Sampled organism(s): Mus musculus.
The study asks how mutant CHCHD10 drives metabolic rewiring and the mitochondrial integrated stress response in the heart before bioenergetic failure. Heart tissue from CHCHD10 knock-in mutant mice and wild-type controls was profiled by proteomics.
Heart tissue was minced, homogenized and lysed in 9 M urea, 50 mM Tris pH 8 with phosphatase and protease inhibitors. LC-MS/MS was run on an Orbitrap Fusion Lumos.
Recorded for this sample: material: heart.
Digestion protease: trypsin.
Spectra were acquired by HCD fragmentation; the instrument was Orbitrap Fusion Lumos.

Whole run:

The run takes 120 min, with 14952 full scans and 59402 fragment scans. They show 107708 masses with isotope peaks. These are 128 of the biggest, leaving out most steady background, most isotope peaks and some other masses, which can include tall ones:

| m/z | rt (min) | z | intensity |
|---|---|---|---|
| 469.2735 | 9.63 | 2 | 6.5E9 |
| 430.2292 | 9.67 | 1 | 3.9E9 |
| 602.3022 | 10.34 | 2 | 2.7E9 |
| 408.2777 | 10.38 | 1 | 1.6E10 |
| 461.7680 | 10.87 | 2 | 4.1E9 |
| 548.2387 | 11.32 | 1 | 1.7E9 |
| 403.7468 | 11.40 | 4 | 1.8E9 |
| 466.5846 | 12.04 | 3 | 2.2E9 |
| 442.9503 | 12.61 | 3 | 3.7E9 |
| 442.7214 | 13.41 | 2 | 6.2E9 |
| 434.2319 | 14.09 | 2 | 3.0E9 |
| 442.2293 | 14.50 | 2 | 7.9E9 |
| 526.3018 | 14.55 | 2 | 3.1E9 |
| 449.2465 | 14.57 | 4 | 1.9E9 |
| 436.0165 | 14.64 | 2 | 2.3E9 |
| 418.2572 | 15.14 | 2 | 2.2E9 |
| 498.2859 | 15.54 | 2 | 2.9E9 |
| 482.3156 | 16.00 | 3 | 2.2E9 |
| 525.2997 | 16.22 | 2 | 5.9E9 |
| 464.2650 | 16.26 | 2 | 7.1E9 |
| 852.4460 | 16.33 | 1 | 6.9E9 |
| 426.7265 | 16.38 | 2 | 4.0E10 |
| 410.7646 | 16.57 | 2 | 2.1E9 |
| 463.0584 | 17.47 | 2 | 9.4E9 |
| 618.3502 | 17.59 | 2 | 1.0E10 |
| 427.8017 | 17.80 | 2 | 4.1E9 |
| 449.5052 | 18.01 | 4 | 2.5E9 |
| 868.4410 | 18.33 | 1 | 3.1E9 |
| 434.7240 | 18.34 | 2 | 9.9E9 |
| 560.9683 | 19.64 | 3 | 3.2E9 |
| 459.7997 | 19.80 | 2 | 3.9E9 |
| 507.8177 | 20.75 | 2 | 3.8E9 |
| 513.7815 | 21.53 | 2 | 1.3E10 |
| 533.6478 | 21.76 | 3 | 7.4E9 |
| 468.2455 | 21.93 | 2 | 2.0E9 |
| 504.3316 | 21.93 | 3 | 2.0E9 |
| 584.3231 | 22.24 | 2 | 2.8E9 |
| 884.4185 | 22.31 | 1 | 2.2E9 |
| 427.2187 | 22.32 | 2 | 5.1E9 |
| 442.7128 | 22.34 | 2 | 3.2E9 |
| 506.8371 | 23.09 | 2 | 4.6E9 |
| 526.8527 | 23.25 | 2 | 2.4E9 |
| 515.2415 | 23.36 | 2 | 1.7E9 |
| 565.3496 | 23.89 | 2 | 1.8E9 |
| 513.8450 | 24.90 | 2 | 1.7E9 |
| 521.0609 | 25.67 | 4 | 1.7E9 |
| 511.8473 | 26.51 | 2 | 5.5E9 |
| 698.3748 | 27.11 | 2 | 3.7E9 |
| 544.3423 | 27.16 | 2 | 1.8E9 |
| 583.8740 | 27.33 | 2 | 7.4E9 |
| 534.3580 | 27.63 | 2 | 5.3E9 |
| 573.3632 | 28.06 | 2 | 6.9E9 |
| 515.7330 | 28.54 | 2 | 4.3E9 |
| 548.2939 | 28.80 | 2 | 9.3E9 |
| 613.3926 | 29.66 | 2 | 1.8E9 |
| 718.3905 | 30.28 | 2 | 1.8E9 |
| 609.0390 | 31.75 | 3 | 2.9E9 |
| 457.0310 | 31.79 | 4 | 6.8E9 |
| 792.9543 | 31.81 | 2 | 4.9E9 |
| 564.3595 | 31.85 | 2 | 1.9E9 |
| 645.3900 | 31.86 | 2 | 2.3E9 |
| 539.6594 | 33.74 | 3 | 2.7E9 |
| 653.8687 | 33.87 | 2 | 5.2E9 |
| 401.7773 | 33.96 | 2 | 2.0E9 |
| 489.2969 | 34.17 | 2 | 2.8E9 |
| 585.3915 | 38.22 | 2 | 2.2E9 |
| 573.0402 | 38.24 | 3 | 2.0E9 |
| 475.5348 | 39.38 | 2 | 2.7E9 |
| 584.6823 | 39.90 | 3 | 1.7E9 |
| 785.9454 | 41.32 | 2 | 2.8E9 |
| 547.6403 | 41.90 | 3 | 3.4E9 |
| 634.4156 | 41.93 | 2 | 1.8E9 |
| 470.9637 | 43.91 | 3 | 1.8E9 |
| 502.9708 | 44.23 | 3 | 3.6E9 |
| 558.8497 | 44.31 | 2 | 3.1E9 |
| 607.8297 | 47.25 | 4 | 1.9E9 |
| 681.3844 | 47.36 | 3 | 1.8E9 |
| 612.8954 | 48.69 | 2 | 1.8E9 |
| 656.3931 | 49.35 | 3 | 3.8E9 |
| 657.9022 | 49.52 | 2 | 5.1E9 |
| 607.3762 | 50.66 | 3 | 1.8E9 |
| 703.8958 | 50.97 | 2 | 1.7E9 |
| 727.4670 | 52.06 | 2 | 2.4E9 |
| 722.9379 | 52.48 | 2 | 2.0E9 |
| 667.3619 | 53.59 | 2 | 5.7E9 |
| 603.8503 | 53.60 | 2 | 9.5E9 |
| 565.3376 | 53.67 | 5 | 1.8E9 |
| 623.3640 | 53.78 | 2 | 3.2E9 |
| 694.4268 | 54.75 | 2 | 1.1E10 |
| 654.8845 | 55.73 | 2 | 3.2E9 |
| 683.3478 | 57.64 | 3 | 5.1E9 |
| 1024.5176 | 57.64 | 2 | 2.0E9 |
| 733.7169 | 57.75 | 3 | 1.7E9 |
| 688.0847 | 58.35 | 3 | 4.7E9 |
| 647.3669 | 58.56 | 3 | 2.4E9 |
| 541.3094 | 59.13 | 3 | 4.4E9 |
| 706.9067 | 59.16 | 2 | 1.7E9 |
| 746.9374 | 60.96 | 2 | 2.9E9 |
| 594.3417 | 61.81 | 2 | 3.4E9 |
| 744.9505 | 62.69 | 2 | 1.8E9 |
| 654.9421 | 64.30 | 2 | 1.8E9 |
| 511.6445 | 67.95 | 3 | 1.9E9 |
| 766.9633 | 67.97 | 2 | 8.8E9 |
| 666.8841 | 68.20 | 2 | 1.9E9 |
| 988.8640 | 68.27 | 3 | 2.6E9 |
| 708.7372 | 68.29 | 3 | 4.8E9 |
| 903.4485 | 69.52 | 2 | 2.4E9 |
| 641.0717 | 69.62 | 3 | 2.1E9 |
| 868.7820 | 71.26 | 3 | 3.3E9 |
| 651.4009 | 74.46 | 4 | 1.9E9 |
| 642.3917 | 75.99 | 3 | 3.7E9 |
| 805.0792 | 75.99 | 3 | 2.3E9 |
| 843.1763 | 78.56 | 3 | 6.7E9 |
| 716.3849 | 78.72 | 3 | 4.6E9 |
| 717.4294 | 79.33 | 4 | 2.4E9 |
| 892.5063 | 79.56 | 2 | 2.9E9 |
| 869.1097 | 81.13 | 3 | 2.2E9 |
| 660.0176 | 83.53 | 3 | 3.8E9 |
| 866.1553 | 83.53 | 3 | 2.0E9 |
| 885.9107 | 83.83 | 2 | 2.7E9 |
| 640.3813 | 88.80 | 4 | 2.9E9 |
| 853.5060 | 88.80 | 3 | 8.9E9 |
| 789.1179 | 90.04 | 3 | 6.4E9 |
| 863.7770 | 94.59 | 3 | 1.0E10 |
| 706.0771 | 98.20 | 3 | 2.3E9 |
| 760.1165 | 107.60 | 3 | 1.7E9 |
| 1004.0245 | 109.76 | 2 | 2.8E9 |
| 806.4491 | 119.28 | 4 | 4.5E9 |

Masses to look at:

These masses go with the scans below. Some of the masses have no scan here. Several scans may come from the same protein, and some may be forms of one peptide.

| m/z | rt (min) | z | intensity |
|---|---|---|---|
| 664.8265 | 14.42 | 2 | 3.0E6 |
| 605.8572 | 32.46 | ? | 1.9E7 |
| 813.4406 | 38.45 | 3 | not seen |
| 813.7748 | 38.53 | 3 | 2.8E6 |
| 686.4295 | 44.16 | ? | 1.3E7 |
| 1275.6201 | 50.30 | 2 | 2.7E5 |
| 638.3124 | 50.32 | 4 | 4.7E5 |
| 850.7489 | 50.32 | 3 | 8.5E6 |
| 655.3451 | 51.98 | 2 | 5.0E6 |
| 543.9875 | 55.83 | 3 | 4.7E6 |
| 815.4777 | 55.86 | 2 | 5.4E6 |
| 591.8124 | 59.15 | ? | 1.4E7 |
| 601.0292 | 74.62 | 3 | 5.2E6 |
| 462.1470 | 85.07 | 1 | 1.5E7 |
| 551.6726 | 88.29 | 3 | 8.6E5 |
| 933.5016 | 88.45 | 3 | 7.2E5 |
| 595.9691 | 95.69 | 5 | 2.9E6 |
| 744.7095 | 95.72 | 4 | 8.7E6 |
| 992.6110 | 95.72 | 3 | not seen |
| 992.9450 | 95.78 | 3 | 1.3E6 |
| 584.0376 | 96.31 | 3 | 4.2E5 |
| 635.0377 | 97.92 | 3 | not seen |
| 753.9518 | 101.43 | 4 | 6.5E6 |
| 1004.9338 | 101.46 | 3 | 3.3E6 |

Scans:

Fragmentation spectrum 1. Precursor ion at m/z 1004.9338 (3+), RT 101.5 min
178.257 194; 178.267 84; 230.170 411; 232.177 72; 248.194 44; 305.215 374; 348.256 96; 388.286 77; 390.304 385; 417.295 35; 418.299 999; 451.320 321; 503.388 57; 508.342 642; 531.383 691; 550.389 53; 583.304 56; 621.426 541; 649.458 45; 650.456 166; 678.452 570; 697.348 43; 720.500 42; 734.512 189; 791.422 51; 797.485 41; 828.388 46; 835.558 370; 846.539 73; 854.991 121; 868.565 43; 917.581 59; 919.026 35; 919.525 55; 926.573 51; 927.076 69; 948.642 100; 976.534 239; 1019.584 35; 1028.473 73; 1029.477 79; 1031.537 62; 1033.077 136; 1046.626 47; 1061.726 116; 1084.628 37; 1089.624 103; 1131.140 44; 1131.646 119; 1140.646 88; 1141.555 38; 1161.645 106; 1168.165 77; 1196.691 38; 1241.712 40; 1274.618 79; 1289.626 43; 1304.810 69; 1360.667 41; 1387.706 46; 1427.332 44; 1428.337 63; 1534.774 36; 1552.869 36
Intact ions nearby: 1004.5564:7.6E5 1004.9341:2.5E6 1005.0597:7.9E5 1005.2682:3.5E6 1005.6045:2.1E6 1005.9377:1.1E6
Fragment ions: 451.320: y1, 508.342: y2, 621.426: y3, 734.512: y4, 835.558: y5, 948.642: y6, 1061.726: y7, 1304.810: y9, 926.573: y11++, 1168.165: y16++, 1241.712: y17++, 418.299: b1, 531.383: b2, 678.452: b3, 846.539: b5, 917.581: b6, 1046.626: b7, 1161.645: b8, 797.485: b9++, 854.991: b10++, 919.026: b11++, 976.534: b12++, 1033.077: b13++, 1089.624: b14++, 1196.691: b16++, 1131.140: b15-H2O++, 390.304: a1, 503.388: a2, 650.456: a3, 791.422: internal DK(+304.21)DQ, 305.215: whole tag, 919.525: b11++ isotope, 927.076: y11++ isotope
Candidate: (+304.21)-IIFPAAEDK(+304.21)DQDLITIIGK(+304.21), firm
Probable co-eluting peptide: (+304.21)-YDNMAELFAVVK(+304.21)/2 at m/z 1004.56, with 550.389: y2, 583.304: b2, 649.458: y3, 697.348: b3, 828.388: b4, 1028.473: b6, 1141.555: b7

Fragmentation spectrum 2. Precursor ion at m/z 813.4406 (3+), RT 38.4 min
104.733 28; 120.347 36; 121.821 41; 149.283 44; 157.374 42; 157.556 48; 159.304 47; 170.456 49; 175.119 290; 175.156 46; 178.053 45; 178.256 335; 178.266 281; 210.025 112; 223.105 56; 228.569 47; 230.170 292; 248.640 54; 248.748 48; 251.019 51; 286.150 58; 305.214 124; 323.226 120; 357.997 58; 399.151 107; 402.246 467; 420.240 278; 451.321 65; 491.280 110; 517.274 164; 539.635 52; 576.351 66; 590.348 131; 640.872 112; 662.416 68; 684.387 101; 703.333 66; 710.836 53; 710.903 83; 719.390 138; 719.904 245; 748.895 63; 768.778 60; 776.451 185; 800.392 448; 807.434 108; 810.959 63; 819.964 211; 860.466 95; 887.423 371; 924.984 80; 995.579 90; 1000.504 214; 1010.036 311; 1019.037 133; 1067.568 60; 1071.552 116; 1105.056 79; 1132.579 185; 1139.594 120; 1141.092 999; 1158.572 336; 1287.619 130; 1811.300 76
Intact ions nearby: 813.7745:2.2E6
Fragment ions: 175.119: y1, 402.246: y3, 517.274: y4, 703.333: y6, 800.392: y7, 887.423: y8, 1000.504: y9, 1071.552: y10, 1158.572: y11, 1287.619: y12, 860.466: y13++, 924.984: y14++, 1010.036: y16++, 420.240: b1, 491.280: b2, 590.348: b3, 719.390: b4, 576.351: b5++, 640.872: b6++, 684.387: b7++, 719.904: b8++, 776.451: b9++, 819.964: b10++, 1019.037: b14++, 286.150: y2-NH3, 710.903: b8-H2O++, 810.959: b10-H2O++, 807.434: precursor-H2O+++, 399.151: internal PGED, 305.214: whole tag
Candidate: (+304.21)-DAVEK(+304.21)ESALSPGEDVQR, firm

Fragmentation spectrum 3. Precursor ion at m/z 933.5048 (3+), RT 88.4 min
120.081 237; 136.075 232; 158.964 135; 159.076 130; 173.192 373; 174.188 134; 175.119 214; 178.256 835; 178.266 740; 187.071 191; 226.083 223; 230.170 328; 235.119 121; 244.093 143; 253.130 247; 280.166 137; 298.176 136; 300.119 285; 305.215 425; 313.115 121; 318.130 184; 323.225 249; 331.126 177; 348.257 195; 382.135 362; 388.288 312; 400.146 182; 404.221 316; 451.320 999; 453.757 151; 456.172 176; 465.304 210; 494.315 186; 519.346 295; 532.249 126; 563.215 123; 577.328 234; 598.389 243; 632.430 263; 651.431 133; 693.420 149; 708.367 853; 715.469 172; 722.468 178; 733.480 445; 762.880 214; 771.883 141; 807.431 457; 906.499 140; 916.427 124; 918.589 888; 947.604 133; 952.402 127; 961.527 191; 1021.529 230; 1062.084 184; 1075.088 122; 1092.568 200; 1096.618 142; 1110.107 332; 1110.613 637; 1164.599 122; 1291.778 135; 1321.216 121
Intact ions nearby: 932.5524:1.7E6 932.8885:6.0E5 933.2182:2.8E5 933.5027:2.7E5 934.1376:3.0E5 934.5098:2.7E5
Fragment ions: 175.119: y1, 651.431: y5, 722.468: y6, 918.589: y8, 577.328: b4, 708.367: b5, 807.431: b6, 906.499: b7, 1021.529: b8, 1092.568: b9, 348.257: a1, 120.081: immonium F, 305.215: whole tag
Candidate: (+304.21)-AGSGMVVDAASSNGPFQPVALLHIR, good

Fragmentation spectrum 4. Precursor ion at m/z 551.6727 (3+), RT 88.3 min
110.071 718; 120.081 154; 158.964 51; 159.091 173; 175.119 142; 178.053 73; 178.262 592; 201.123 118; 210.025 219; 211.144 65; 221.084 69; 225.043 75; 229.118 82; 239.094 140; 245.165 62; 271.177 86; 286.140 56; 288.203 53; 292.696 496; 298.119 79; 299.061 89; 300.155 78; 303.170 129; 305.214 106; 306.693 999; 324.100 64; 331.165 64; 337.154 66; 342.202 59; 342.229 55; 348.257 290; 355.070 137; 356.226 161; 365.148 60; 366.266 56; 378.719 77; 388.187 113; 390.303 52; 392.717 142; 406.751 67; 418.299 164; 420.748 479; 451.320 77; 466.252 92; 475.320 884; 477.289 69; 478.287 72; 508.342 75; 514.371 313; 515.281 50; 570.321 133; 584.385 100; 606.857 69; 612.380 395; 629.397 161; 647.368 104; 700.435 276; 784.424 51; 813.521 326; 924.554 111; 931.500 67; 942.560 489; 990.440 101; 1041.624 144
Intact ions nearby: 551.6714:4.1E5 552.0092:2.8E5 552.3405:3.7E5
Fragment ions: 175.119: y1, 288.203: y2, 514.371: y4, 629.397: y5, 700.435: y6, 813.521: y7, 942.560: y8, 1041.624: y9, 418.299: b1, 475.320: b2, 612.380: b3, 306.693: b3++, 356.226: b4++, 420.748: b5++, 477.289: b6++, 570.321: b8++, 271.177: y2-NH3, 924.554: y8-H2O, 390.303: a1, 584.385: a3, 201.123: internal VE-CO, 229.118: internal VE, 300.155: internal LAD, 342.202: internal VEL, 110.071: immonium H, 305.214: whole tag
Candidate: (+304.21)-LGHVELADLLLR, firm

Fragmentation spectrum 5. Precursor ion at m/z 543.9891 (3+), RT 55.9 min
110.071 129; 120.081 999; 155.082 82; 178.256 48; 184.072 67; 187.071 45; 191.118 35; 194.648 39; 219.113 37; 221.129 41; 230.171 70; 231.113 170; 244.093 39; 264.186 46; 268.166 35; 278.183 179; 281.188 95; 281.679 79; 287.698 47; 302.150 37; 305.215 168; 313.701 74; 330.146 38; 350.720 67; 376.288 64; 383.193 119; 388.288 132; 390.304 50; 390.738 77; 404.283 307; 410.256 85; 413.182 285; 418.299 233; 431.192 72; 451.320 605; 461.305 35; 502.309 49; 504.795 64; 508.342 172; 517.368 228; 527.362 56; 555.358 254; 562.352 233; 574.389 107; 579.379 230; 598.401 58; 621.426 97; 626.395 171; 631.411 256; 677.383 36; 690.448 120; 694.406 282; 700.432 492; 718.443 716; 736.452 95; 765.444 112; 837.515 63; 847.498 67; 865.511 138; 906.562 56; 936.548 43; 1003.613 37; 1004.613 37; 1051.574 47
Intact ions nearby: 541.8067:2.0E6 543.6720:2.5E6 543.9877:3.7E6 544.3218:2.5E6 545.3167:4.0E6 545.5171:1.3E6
Fragment ions: 451.320: y1, 579.379: y2, 694.406: y3, 765.444: y4, 404.283: b1, 517.368: b2, 574.389: b3, 631.411: b4, 718.443: b5, 865.511: b6, 936.548: b7, 1051.574: b8, 562.352: y2-NH3, 281.679: y2-NH3++, 677.383: y3-NH3, 700.432: b5-H2O, 847.498: b6-H2O, 376.288: a1, 690.448: a5, 837.515: a6, 187.071: internal AD, 191.118: internal FA-CO, 219.113: internal FA, 244.093: internal DQ, 120.081: immonium F, 305.215: whole tag
Candidate: (+304.21)-VLGGSFADQK(+304.21), firm

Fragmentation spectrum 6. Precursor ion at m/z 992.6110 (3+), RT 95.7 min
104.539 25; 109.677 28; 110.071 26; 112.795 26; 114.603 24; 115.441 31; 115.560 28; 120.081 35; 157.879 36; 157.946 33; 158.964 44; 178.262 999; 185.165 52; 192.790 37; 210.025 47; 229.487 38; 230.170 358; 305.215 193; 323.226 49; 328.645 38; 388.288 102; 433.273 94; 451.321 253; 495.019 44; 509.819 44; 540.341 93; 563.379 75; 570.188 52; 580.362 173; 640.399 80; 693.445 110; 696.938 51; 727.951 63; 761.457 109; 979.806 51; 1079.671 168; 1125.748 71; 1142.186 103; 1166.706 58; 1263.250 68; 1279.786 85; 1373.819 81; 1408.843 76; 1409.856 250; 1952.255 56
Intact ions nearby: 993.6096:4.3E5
Fragment ions: 451.321: y1, 580.362: y2, 693.445: y3, 1125.748: y4, 563.379: y4++, 727.951: y7++, 433.273: b1, 1079.671: b4, 540.341: b4++, 1166.706: b5, 1279.786: b6, 640.399: b6++, 696.938: b7++, 761.457: b8++, 1142.186: b12++, 1263.250: b14++, 305.215: whole tag
Candidate: (+304.21)-QK(+304.21)VDSLLESLEK(+304.21)IEK(+304.21), firm

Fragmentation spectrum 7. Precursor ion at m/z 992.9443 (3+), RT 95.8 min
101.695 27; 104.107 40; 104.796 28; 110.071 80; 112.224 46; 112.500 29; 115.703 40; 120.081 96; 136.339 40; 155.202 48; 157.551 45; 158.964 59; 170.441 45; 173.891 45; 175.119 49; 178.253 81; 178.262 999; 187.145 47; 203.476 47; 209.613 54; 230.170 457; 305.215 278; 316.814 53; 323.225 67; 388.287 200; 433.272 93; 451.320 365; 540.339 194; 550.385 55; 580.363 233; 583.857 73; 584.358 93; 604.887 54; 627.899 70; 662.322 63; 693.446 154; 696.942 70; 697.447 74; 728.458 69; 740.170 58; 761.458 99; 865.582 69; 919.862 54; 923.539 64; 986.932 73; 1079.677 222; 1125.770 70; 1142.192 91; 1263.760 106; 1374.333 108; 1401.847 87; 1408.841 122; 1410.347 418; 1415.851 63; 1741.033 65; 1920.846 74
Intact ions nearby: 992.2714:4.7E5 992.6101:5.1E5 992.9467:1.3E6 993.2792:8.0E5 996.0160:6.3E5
Fragment ions: 451.320: y1, 580.363: y2, 693.446: y3, 627.899: y5++, 433.272: b1, 865.582: b2, 1079.677: b4, 540.339: b4++, 583.857: b5++, 696.942: b7++, 761.458: b8++, 1142.192: b12++, 1263.760: y14-NH3++, 986.932: precursor-NH3+++, 305.215: whole tag, 584.358: b5++ isotope, 697.447: b7++ isotope
Candidate: (+304.21)-QK(+304.21)VDSLLESLEK(+304.21)IEK(+304.21) with an M+1 precursor, firm

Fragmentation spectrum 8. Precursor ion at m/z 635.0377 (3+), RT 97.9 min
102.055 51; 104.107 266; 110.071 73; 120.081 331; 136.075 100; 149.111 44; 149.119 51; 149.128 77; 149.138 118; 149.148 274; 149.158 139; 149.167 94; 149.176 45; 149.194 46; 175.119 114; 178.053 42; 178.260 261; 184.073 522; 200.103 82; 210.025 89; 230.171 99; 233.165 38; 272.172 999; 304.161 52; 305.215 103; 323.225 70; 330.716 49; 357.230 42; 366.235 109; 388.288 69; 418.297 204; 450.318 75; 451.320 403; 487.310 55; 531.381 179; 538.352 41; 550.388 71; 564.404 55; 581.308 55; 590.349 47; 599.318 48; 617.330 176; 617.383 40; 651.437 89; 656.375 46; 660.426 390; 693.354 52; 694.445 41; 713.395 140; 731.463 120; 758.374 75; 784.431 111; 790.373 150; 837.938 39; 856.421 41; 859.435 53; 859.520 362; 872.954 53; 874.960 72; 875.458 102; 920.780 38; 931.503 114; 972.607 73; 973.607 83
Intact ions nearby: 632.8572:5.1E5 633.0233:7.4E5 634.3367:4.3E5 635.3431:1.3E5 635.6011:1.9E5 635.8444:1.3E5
Fragment ions: 175.119: y1, 272.172: y2, 656.375: y6, 713.395: y7, 784.431: y8, 931.503: y9, 418.297: b1, 531.381: b2, 660.426: b3, 731.463: b4, 859.520: b5, 972.607: b6, 102.055: immonium E, 120.081: immonium F, 305.215: whole tag, 973.607: b6 isotope
Candidate: (+304.21)-LLEAQLFAGGIVDPR, firm

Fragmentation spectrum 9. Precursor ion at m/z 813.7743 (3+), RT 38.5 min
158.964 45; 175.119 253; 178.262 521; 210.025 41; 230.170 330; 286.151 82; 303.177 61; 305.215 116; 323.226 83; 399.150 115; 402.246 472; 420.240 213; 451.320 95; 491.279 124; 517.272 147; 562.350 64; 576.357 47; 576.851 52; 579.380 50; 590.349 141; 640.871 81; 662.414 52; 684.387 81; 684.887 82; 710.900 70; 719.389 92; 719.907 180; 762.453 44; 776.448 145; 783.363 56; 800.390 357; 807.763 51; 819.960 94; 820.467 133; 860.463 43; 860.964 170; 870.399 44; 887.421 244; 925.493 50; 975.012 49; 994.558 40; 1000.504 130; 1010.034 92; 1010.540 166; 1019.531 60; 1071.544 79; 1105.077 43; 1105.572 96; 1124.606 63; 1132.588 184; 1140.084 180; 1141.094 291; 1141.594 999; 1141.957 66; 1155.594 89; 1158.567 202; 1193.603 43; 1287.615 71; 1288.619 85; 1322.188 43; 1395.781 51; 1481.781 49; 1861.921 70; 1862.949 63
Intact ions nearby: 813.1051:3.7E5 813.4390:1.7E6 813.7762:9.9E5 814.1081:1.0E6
Fragment ions: 175.119: y1, 303.177: y2, 402.246: y3, 517.272: y4, 800.390: y7, 887.421: y8, 1000.504: y9, 1071.544: y10, 1158.567: y11, 1287.615: y12, 860.463: y13++, 1010.034: y16++, 420.240: b1, 491.279: b2, 590.349: b3, 719.389: b4, 640.871: b6++, 684.387: b7++, 719.907: b8++, 776.448: b9++, 819.960: b10++, 1132.588: b16++, 286.151: y2-NH3, 783.363: y7-NH3, 870.399: y8-NH3, 710.900: b8-H2O++, 562.350: a3, 807.763: precursor-NH3+++, 399.150: internal PGED, 305.215: whole tag, 684.887: b7++ isotope, 820.467: b10++ isotope, 860.964: y13++ isotope, 1010.540: y16++ isotope, 1288.619: y12 isotope
Candidate: (+304.21)-DAVEK(+304.21)ESALSPGEDVQR with an M+1 precursor, firm

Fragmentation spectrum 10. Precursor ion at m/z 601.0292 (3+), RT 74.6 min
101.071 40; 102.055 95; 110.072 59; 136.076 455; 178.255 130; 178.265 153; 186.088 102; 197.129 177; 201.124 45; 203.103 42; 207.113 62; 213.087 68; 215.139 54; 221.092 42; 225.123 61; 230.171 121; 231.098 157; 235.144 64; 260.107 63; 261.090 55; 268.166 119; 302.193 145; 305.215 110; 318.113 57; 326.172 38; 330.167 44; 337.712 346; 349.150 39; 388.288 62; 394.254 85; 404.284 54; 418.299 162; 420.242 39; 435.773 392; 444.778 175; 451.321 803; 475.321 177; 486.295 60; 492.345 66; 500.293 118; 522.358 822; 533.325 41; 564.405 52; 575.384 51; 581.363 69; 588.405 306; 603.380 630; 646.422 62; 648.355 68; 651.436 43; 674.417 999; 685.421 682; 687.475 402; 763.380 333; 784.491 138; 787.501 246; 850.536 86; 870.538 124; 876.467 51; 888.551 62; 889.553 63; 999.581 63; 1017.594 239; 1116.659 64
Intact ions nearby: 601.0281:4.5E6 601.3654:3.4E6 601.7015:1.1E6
Fragment ions: 451.321: y1, 522.358: y2, 685.421: y3, 784.491: y4, 418.299: b1, 475.321: b2, 603.380: b3, 674.417: b4, 787.501: b5, 888.551: b6, 1017.594: b7, 1116.659: b8, 870.538: b6-H2O, 999.581: b7-H2O, 575.384: a3, 646.422: a4, 186.088: internal GQ, 197.129: internal LT-H2O, 203.103: internal TE-CO, 213.087: internal TE-H2O, 215.139: internal LT, 231.098: internal TE, 330.167: internal TEV, 101.071: immonium Q, 102.055: immonium E, 136.076: immonium Y, 305.215: whole tag, 889.553: b6 isotope
Candidate: (+304.21)-LGQALTEVYAK(+304.21), firm

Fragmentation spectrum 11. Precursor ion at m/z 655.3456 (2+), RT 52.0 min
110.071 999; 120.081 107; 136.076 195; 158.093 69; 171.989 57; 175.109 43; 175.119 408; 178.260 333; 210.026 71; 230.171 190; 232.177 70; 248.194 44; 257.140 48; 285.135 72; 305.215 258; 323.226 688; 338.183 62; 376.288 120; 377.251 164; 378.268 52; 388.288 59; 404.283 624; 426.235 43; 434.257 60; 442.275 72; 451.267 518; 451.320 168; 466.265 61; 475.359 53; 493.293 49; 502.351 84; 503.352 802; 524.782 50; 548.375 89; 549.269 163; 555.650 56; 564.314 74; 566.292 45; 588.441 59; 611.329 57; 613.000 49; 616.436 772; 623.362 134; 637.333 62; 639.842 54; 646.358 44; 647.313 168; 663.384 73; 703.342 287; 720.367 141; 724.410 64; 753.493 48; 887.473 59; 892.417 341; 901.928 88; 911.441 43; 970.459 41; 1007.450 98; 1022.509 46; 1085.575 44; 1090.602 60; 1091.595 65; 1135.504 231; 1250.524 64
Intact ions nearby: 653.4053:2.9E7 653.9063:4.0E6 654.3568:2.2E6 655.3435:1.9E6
Fragment ions: -
Candidate: no confident match

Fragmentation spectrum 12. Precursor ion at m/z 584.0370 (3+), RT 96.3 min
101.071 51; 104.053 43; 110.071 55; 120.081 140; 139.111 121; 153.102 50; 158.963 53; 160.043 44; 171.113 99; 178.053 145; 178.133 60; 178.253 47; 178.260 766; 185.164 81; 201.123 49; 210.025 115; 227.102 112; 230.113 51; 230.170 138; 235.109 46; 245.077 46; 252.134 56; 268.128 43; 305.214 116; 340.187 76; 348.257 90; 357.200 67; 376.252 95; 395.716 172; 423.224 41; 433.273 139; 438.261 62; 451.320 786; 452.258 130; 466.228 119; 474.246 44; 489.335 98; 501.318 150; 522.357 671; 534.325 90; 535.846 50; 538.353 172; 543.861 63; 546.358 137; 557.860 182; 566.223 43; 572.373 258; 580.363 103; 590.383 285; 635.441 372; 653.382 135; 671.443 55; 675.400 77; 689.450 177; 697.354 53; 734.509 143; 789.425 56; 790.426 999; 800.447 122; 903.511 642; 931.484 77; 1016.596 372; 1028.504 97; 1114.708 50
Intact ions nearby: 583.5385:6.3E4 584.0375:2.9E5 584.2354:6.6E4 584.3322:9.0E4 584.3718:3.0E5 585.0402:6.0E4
Fragment ions: 451.320: y1, 522.357: y2, 635.441: y3, 734.509: y4, 538.353: y7++, 433.273: b1, 546.358: b2, 675.400: b3, 790.426: b4, 903.511: b5, 1016.596: b6, 245.077: internal ED, 101.071: immonium Q, 305.214: whole tag
Candidate: (+304.21)-QLEDILVLAK(+304.21), firm

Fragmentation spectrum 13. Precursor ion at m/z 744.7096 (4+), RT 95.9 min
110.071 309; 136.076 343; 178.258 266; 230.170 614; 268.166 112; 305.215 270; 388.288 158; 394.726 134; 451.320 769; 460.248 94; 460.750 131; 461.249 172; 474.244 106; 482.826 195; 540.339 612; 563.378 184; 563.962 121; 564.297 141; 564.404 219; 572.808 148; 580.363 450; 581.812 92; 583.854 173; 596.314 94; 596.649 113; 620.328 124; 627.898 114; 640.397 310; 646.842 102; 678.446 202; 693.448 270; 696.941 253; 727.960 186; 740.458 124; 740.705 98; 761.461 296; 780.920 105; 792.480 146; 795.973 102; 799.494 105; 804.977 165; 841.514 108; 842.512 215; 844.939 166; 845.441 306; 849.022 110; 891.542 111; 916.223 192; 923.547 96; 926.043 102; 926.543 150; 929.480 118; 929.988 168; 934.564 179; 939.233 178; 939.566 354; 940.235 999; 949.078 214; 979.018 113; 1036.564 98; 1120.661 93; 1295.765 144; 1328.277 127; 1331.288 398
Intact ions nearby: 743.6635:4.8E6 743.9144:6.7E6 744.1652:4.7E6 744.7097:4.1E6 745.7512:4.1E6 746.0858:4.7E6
The same neutral mass as scan 6, at another charge and at about the same time. Recurring here: that scan's b6++, b7++, b8++, y1, y2, y3, y4++ and y7++.
Fragment ions: 451.320: y1, 580.363: y2, 693.448: y3, 563.378: y4++, 627.898: y5++, 727.960: y7++, 792.480: y8++, 849.022: y9++, 949.078: y11++, 482.826: b3++, 540.339: b4++, 583.854: b5++, 640.397: b6++, 696.941: b7++, 761.461: b8++, 804.977: b9++, 926.043: b11++, 799.494: b13+++, 842.512: b14+++, 795.973: b9-H2O++, 740.458: precursor-NH3++++, 305.215: whole tag, 740.705: precursor-NH3++++ isotope, 926.543: b11++ isotope
Candidate: (+304.21)-QK(+304.21)VDSLLESLEK(+304.21)IEK(+304.21), firm

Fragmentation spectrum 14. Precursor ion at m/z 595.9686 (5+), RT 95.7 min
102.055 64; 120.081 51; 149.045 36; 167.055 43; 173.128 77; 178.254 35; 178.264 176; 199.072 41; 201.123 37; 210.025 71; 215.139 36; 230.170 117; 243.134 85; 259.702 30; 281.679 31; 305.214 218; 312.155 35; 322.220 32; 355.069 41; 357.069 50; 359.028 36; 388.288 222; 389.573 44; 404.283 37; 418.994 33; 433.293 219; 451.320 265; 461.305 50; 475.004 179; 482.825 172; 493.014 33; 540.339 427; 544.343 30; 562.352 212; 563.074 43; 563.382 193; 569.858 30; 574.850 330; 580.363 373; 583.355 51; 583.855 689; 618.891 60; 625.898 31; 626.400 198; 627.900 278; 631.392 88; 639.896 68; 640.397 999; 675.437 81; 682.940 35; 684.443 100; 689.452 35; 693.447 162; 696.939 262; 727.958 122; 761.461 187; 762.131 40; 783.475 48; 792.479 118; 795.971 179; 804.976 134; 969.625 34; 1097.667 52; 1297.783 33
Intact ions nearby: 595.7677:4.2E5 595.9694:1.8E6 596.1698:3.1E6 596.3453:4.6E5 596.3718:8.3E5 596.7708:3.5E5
Same neutral mass as scan 13, in a different charge state and at about the same time. Recurring here: scan 13's b9++, y1, y2, y3, y4++, y5++, y7++ and y8++.
Fragment ions: 451.320: y1, 580.363: y2, 693.447: y3, 563.382: y4++, 627.900: y5++, 684.443: y6++, 727.958: y7++, 792.479: y8++, 433.293: b2++, 482.825: b3++, 540.339: b4++, 583.855: b5++, 640.397: b6++, 696.939: b7++, 761.461: b8++, 804.976: b9++, 562.352: y2-H2O, 281.679: y2-H2O++, 675.437: y3-H2O, 618.891: y5-H2O++, 783.475: y8-H2O++, 574.850: b5-H2O++, 631.392: b6-H2O++, 795.971: b9-H2O++, 173.128: internal SL-CO, 201.123: internal SL, 215.139: internal LE-CO, 243.134: internal LE, 102.055: immonium E, 305.214: whole tag
Candidate: (+304.21)-QK(+304.21)VDSLLESLEK(+304.21)IEK(+304.21), firm

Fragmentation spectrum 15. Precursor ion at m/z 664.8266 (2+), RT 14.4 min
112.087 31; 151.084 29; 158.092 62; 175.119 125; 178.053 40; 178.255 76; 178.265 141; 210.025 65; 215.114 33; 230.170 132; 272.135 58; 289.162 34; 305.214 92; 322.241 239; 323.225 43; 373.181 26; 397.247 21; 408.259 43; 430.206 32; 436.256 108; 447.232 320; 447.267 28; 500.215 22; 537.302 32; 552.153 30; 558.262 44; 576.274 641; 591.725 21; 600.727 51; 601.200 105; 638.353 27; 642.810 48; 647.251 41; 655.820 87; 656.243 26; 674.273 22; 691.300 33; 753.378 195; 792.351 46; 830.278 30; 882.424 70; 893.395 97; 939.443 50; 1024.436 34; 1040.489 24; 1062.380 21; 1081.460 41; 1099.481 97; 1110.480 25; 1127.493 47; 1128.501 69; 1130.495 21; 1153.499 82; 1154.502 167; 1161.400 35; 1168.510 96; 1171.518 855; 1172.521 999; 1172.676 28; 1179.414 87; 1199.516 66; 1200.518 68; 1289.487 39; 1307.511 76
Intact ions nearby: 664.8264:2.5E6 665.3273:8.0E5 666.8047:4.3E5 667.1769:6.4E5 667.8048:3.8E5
Fragment ions: 175.119: y1, 289.162: y3, 447.232: y5, 576.274: y6, 691.300: y7, 792.351: y8, 893.395: y9, 436.256: b1, 537.302: b2, 638.353: b3, 753.378: b4, 882.424: b5, 939.443: b6, 1040.489: b7, 158.092: y1-NH3, 215.114: y2-NH3, 272.135: y3-NH3, 373.181: y4-NH3, 430.206: y5-NH3, 558.262: y6-H2O, 674.273: y7-NH3, 408.259: a1, 655.820: precursor-H2O++, 112.087: immonium R-NH3, 305.214: whole tag
Candidate: (+304.21)-MTTDEGTGGR, firm

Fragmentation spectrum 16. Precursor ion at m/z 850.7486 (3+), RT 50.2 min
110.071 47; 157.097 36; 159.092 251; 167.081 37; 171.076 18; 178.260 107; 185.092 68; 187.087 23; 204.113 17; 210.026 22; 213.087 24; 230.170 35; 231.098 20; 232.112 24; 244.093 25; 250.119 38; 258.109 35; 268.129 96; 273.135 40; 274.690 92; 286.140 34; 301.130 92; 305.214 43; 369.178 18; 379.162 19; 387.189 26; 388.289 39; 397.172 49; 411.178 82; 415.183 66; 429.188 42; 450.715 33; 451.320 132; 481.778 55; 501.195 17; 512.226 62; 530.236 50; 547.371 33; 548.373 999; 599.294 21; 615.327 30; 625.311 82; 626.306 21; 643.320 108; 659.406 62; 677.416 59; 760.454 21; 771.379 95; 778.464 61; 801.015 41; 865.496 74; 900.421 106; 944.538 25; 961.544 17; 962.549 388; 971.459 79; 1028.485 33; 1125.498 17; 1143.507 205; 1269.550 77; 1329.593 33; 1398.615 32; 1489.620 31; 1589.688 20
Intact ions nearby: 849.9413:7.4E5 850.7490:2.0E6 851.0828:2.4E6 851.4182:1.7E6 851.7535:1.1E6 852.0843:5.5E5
Fragment ions: 451.320: y1, 548.373: y2, 274.690: y2++, 677.416: y3, 778.464: y4, 865.496: y5, 962.549: y6, 481.778: y6++, 301.130: b2, 429.188: b3, 530.236: b4, 643.320: b5, 771.379: b6, 900.421: b7, 450.715: b7++, 971.459: b8, 1028.485: b9, 1143.507: b10, 1329.593: b11, 1489.620: b12, 659.406: y3-H2O, 760.454: y4-H2O, 944.538: y6-H2O, 411.178: b3-H2O, 512.226: b4-H2O, 625.311: b5-H2O, 1125.498: b10-H2O, 273.135: a2, 615.327: a5, 157.097: internal PS-CO, 167.081: internal PS-H2O, 185.092: internal PS, 213.087: internal TE-H2O, 231.098: internal TE, 244.093: internal AGD, 258.109: internal QE, 268.129: internal PST-H2O, 286.140: internal PST, 415.183: internal PSTE, 110.071: immonium H, 159.092: immonium W, 305.214: whole tag
Candidate: HYQTIQEAGDWC(+57.02)VPSTEPK(+304.21), firm

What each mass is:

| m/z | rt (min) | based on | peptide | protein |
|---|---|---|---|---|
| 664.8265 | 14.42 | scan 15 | (+304.21)-MTTDEGTGGR | Pcolce |
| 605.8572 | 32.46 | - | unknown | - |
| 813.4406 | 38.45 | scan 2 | (+304.21)-DAVEK(+304.21)ESALSPGEDVQR | Pcolce |
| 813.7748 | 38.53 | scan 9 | (+304.21)-DAVEK(+304.21)ESALSPGEDVQR with an M+1 precursor | Pcolce |
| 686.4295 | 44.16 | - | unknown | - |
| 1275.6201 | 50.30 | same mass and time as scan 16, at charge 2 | HYQTIQEAGDWC(+57.02)VPSTEPK(+304.21) | Pdk2 |
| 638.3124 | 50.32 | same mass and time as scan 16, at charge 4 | HYQTIQEAGDWC(+57.02)VPSTEPK(+304.21) | Pdk2 |
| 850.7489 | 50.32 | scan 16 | HYQTIQEAGDWC(+57.02)VPSTEPK(+304.21) | Pdk2 |
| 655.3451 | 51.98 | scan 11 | unknown | - |
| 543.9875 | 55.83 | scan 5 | (+304.21)-VLGGSFADQK(+304.21) | Usp9x (or a close relative) |
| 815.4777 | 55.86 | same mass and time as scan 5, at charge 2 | (+304.21)-VLGGSFADQK(+304.21) | Usp9x (or a close relative) |
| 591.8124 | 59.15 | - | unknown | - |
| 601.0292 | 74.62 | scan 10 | (+304.21)-LGQALTEVYAK(+304.21) | Hdlbp |
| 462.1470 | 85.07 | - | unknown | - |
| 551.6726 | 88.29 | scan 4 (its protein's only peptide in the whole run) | (+304.21)-LGHVELADLLLR | Asb10 (rests on one peptide) |
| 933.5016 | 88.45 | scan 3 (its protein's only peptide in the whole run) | (+304.21)-AGSGMVVDAASSNGPFQPVALLHIR | Ppp2r5c (rests on one peptide) |
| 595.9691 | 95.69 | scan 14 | (+304.21)-QK(+304.21)VDSLLESLEK(+304.21)IEK(+304.21) | Hnrnpc |
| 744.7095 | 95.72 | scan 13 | (+304.21)-QK(+304.21)VDSLLESLEK(+304.21)IEK(+304.21) | Hnrnpc |
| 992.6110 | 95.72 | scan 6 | (+304.21)-QK(+304.21)VDSLLESLEK(+304.21)IEK(+304.21) | Hnrnpc |
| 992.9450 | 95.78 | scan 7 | (+304.21)-QK(+304.21)VDSLLESLEK(+304.21)IEK(+304.21) with an M+1 precursor | Hnrnpc |
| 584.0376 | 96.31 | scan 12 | (+304.21)-QLEDILVLAK(+304.21) | Macf1 |
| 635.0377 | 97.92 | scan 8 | (+304.21)-LLEAQLFAGGIVDPR | Macf1 |
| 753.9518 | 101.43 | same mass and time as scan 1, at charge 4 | (+304.21)-IIFPAAEDK(+304.21)DQDLITIIGK(+304.21) | Hdlbp |
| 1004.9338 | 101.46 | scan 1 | (+304.21)-IIFPAAEDK(+304.21)DQDLITIIGK(+304.21) | Hdlbp |

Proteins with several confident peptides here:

- Scans 1 and 10: 2 peptides of Vigilin (Hdlbp, Q8VDJ3). These scans cover residues 350-360 and 761-779 of its 1268 residues.
- Scans 2, 9 and 15: 2 peptides of Procollagen C-endopeptidase enhancer 1 (Pcolce, Q61398). These scans cover residues 130-139 and 275-291 of its 468 residues.
- Scans 8 and 12: 2 peptides of Microtubule-actin cross-linking factor 1, isoforms 1/2/3/4 (Macf1, Q9QXZ0). These scans cover residues 1770-1784 and 5406-5415 of its 7354 residues.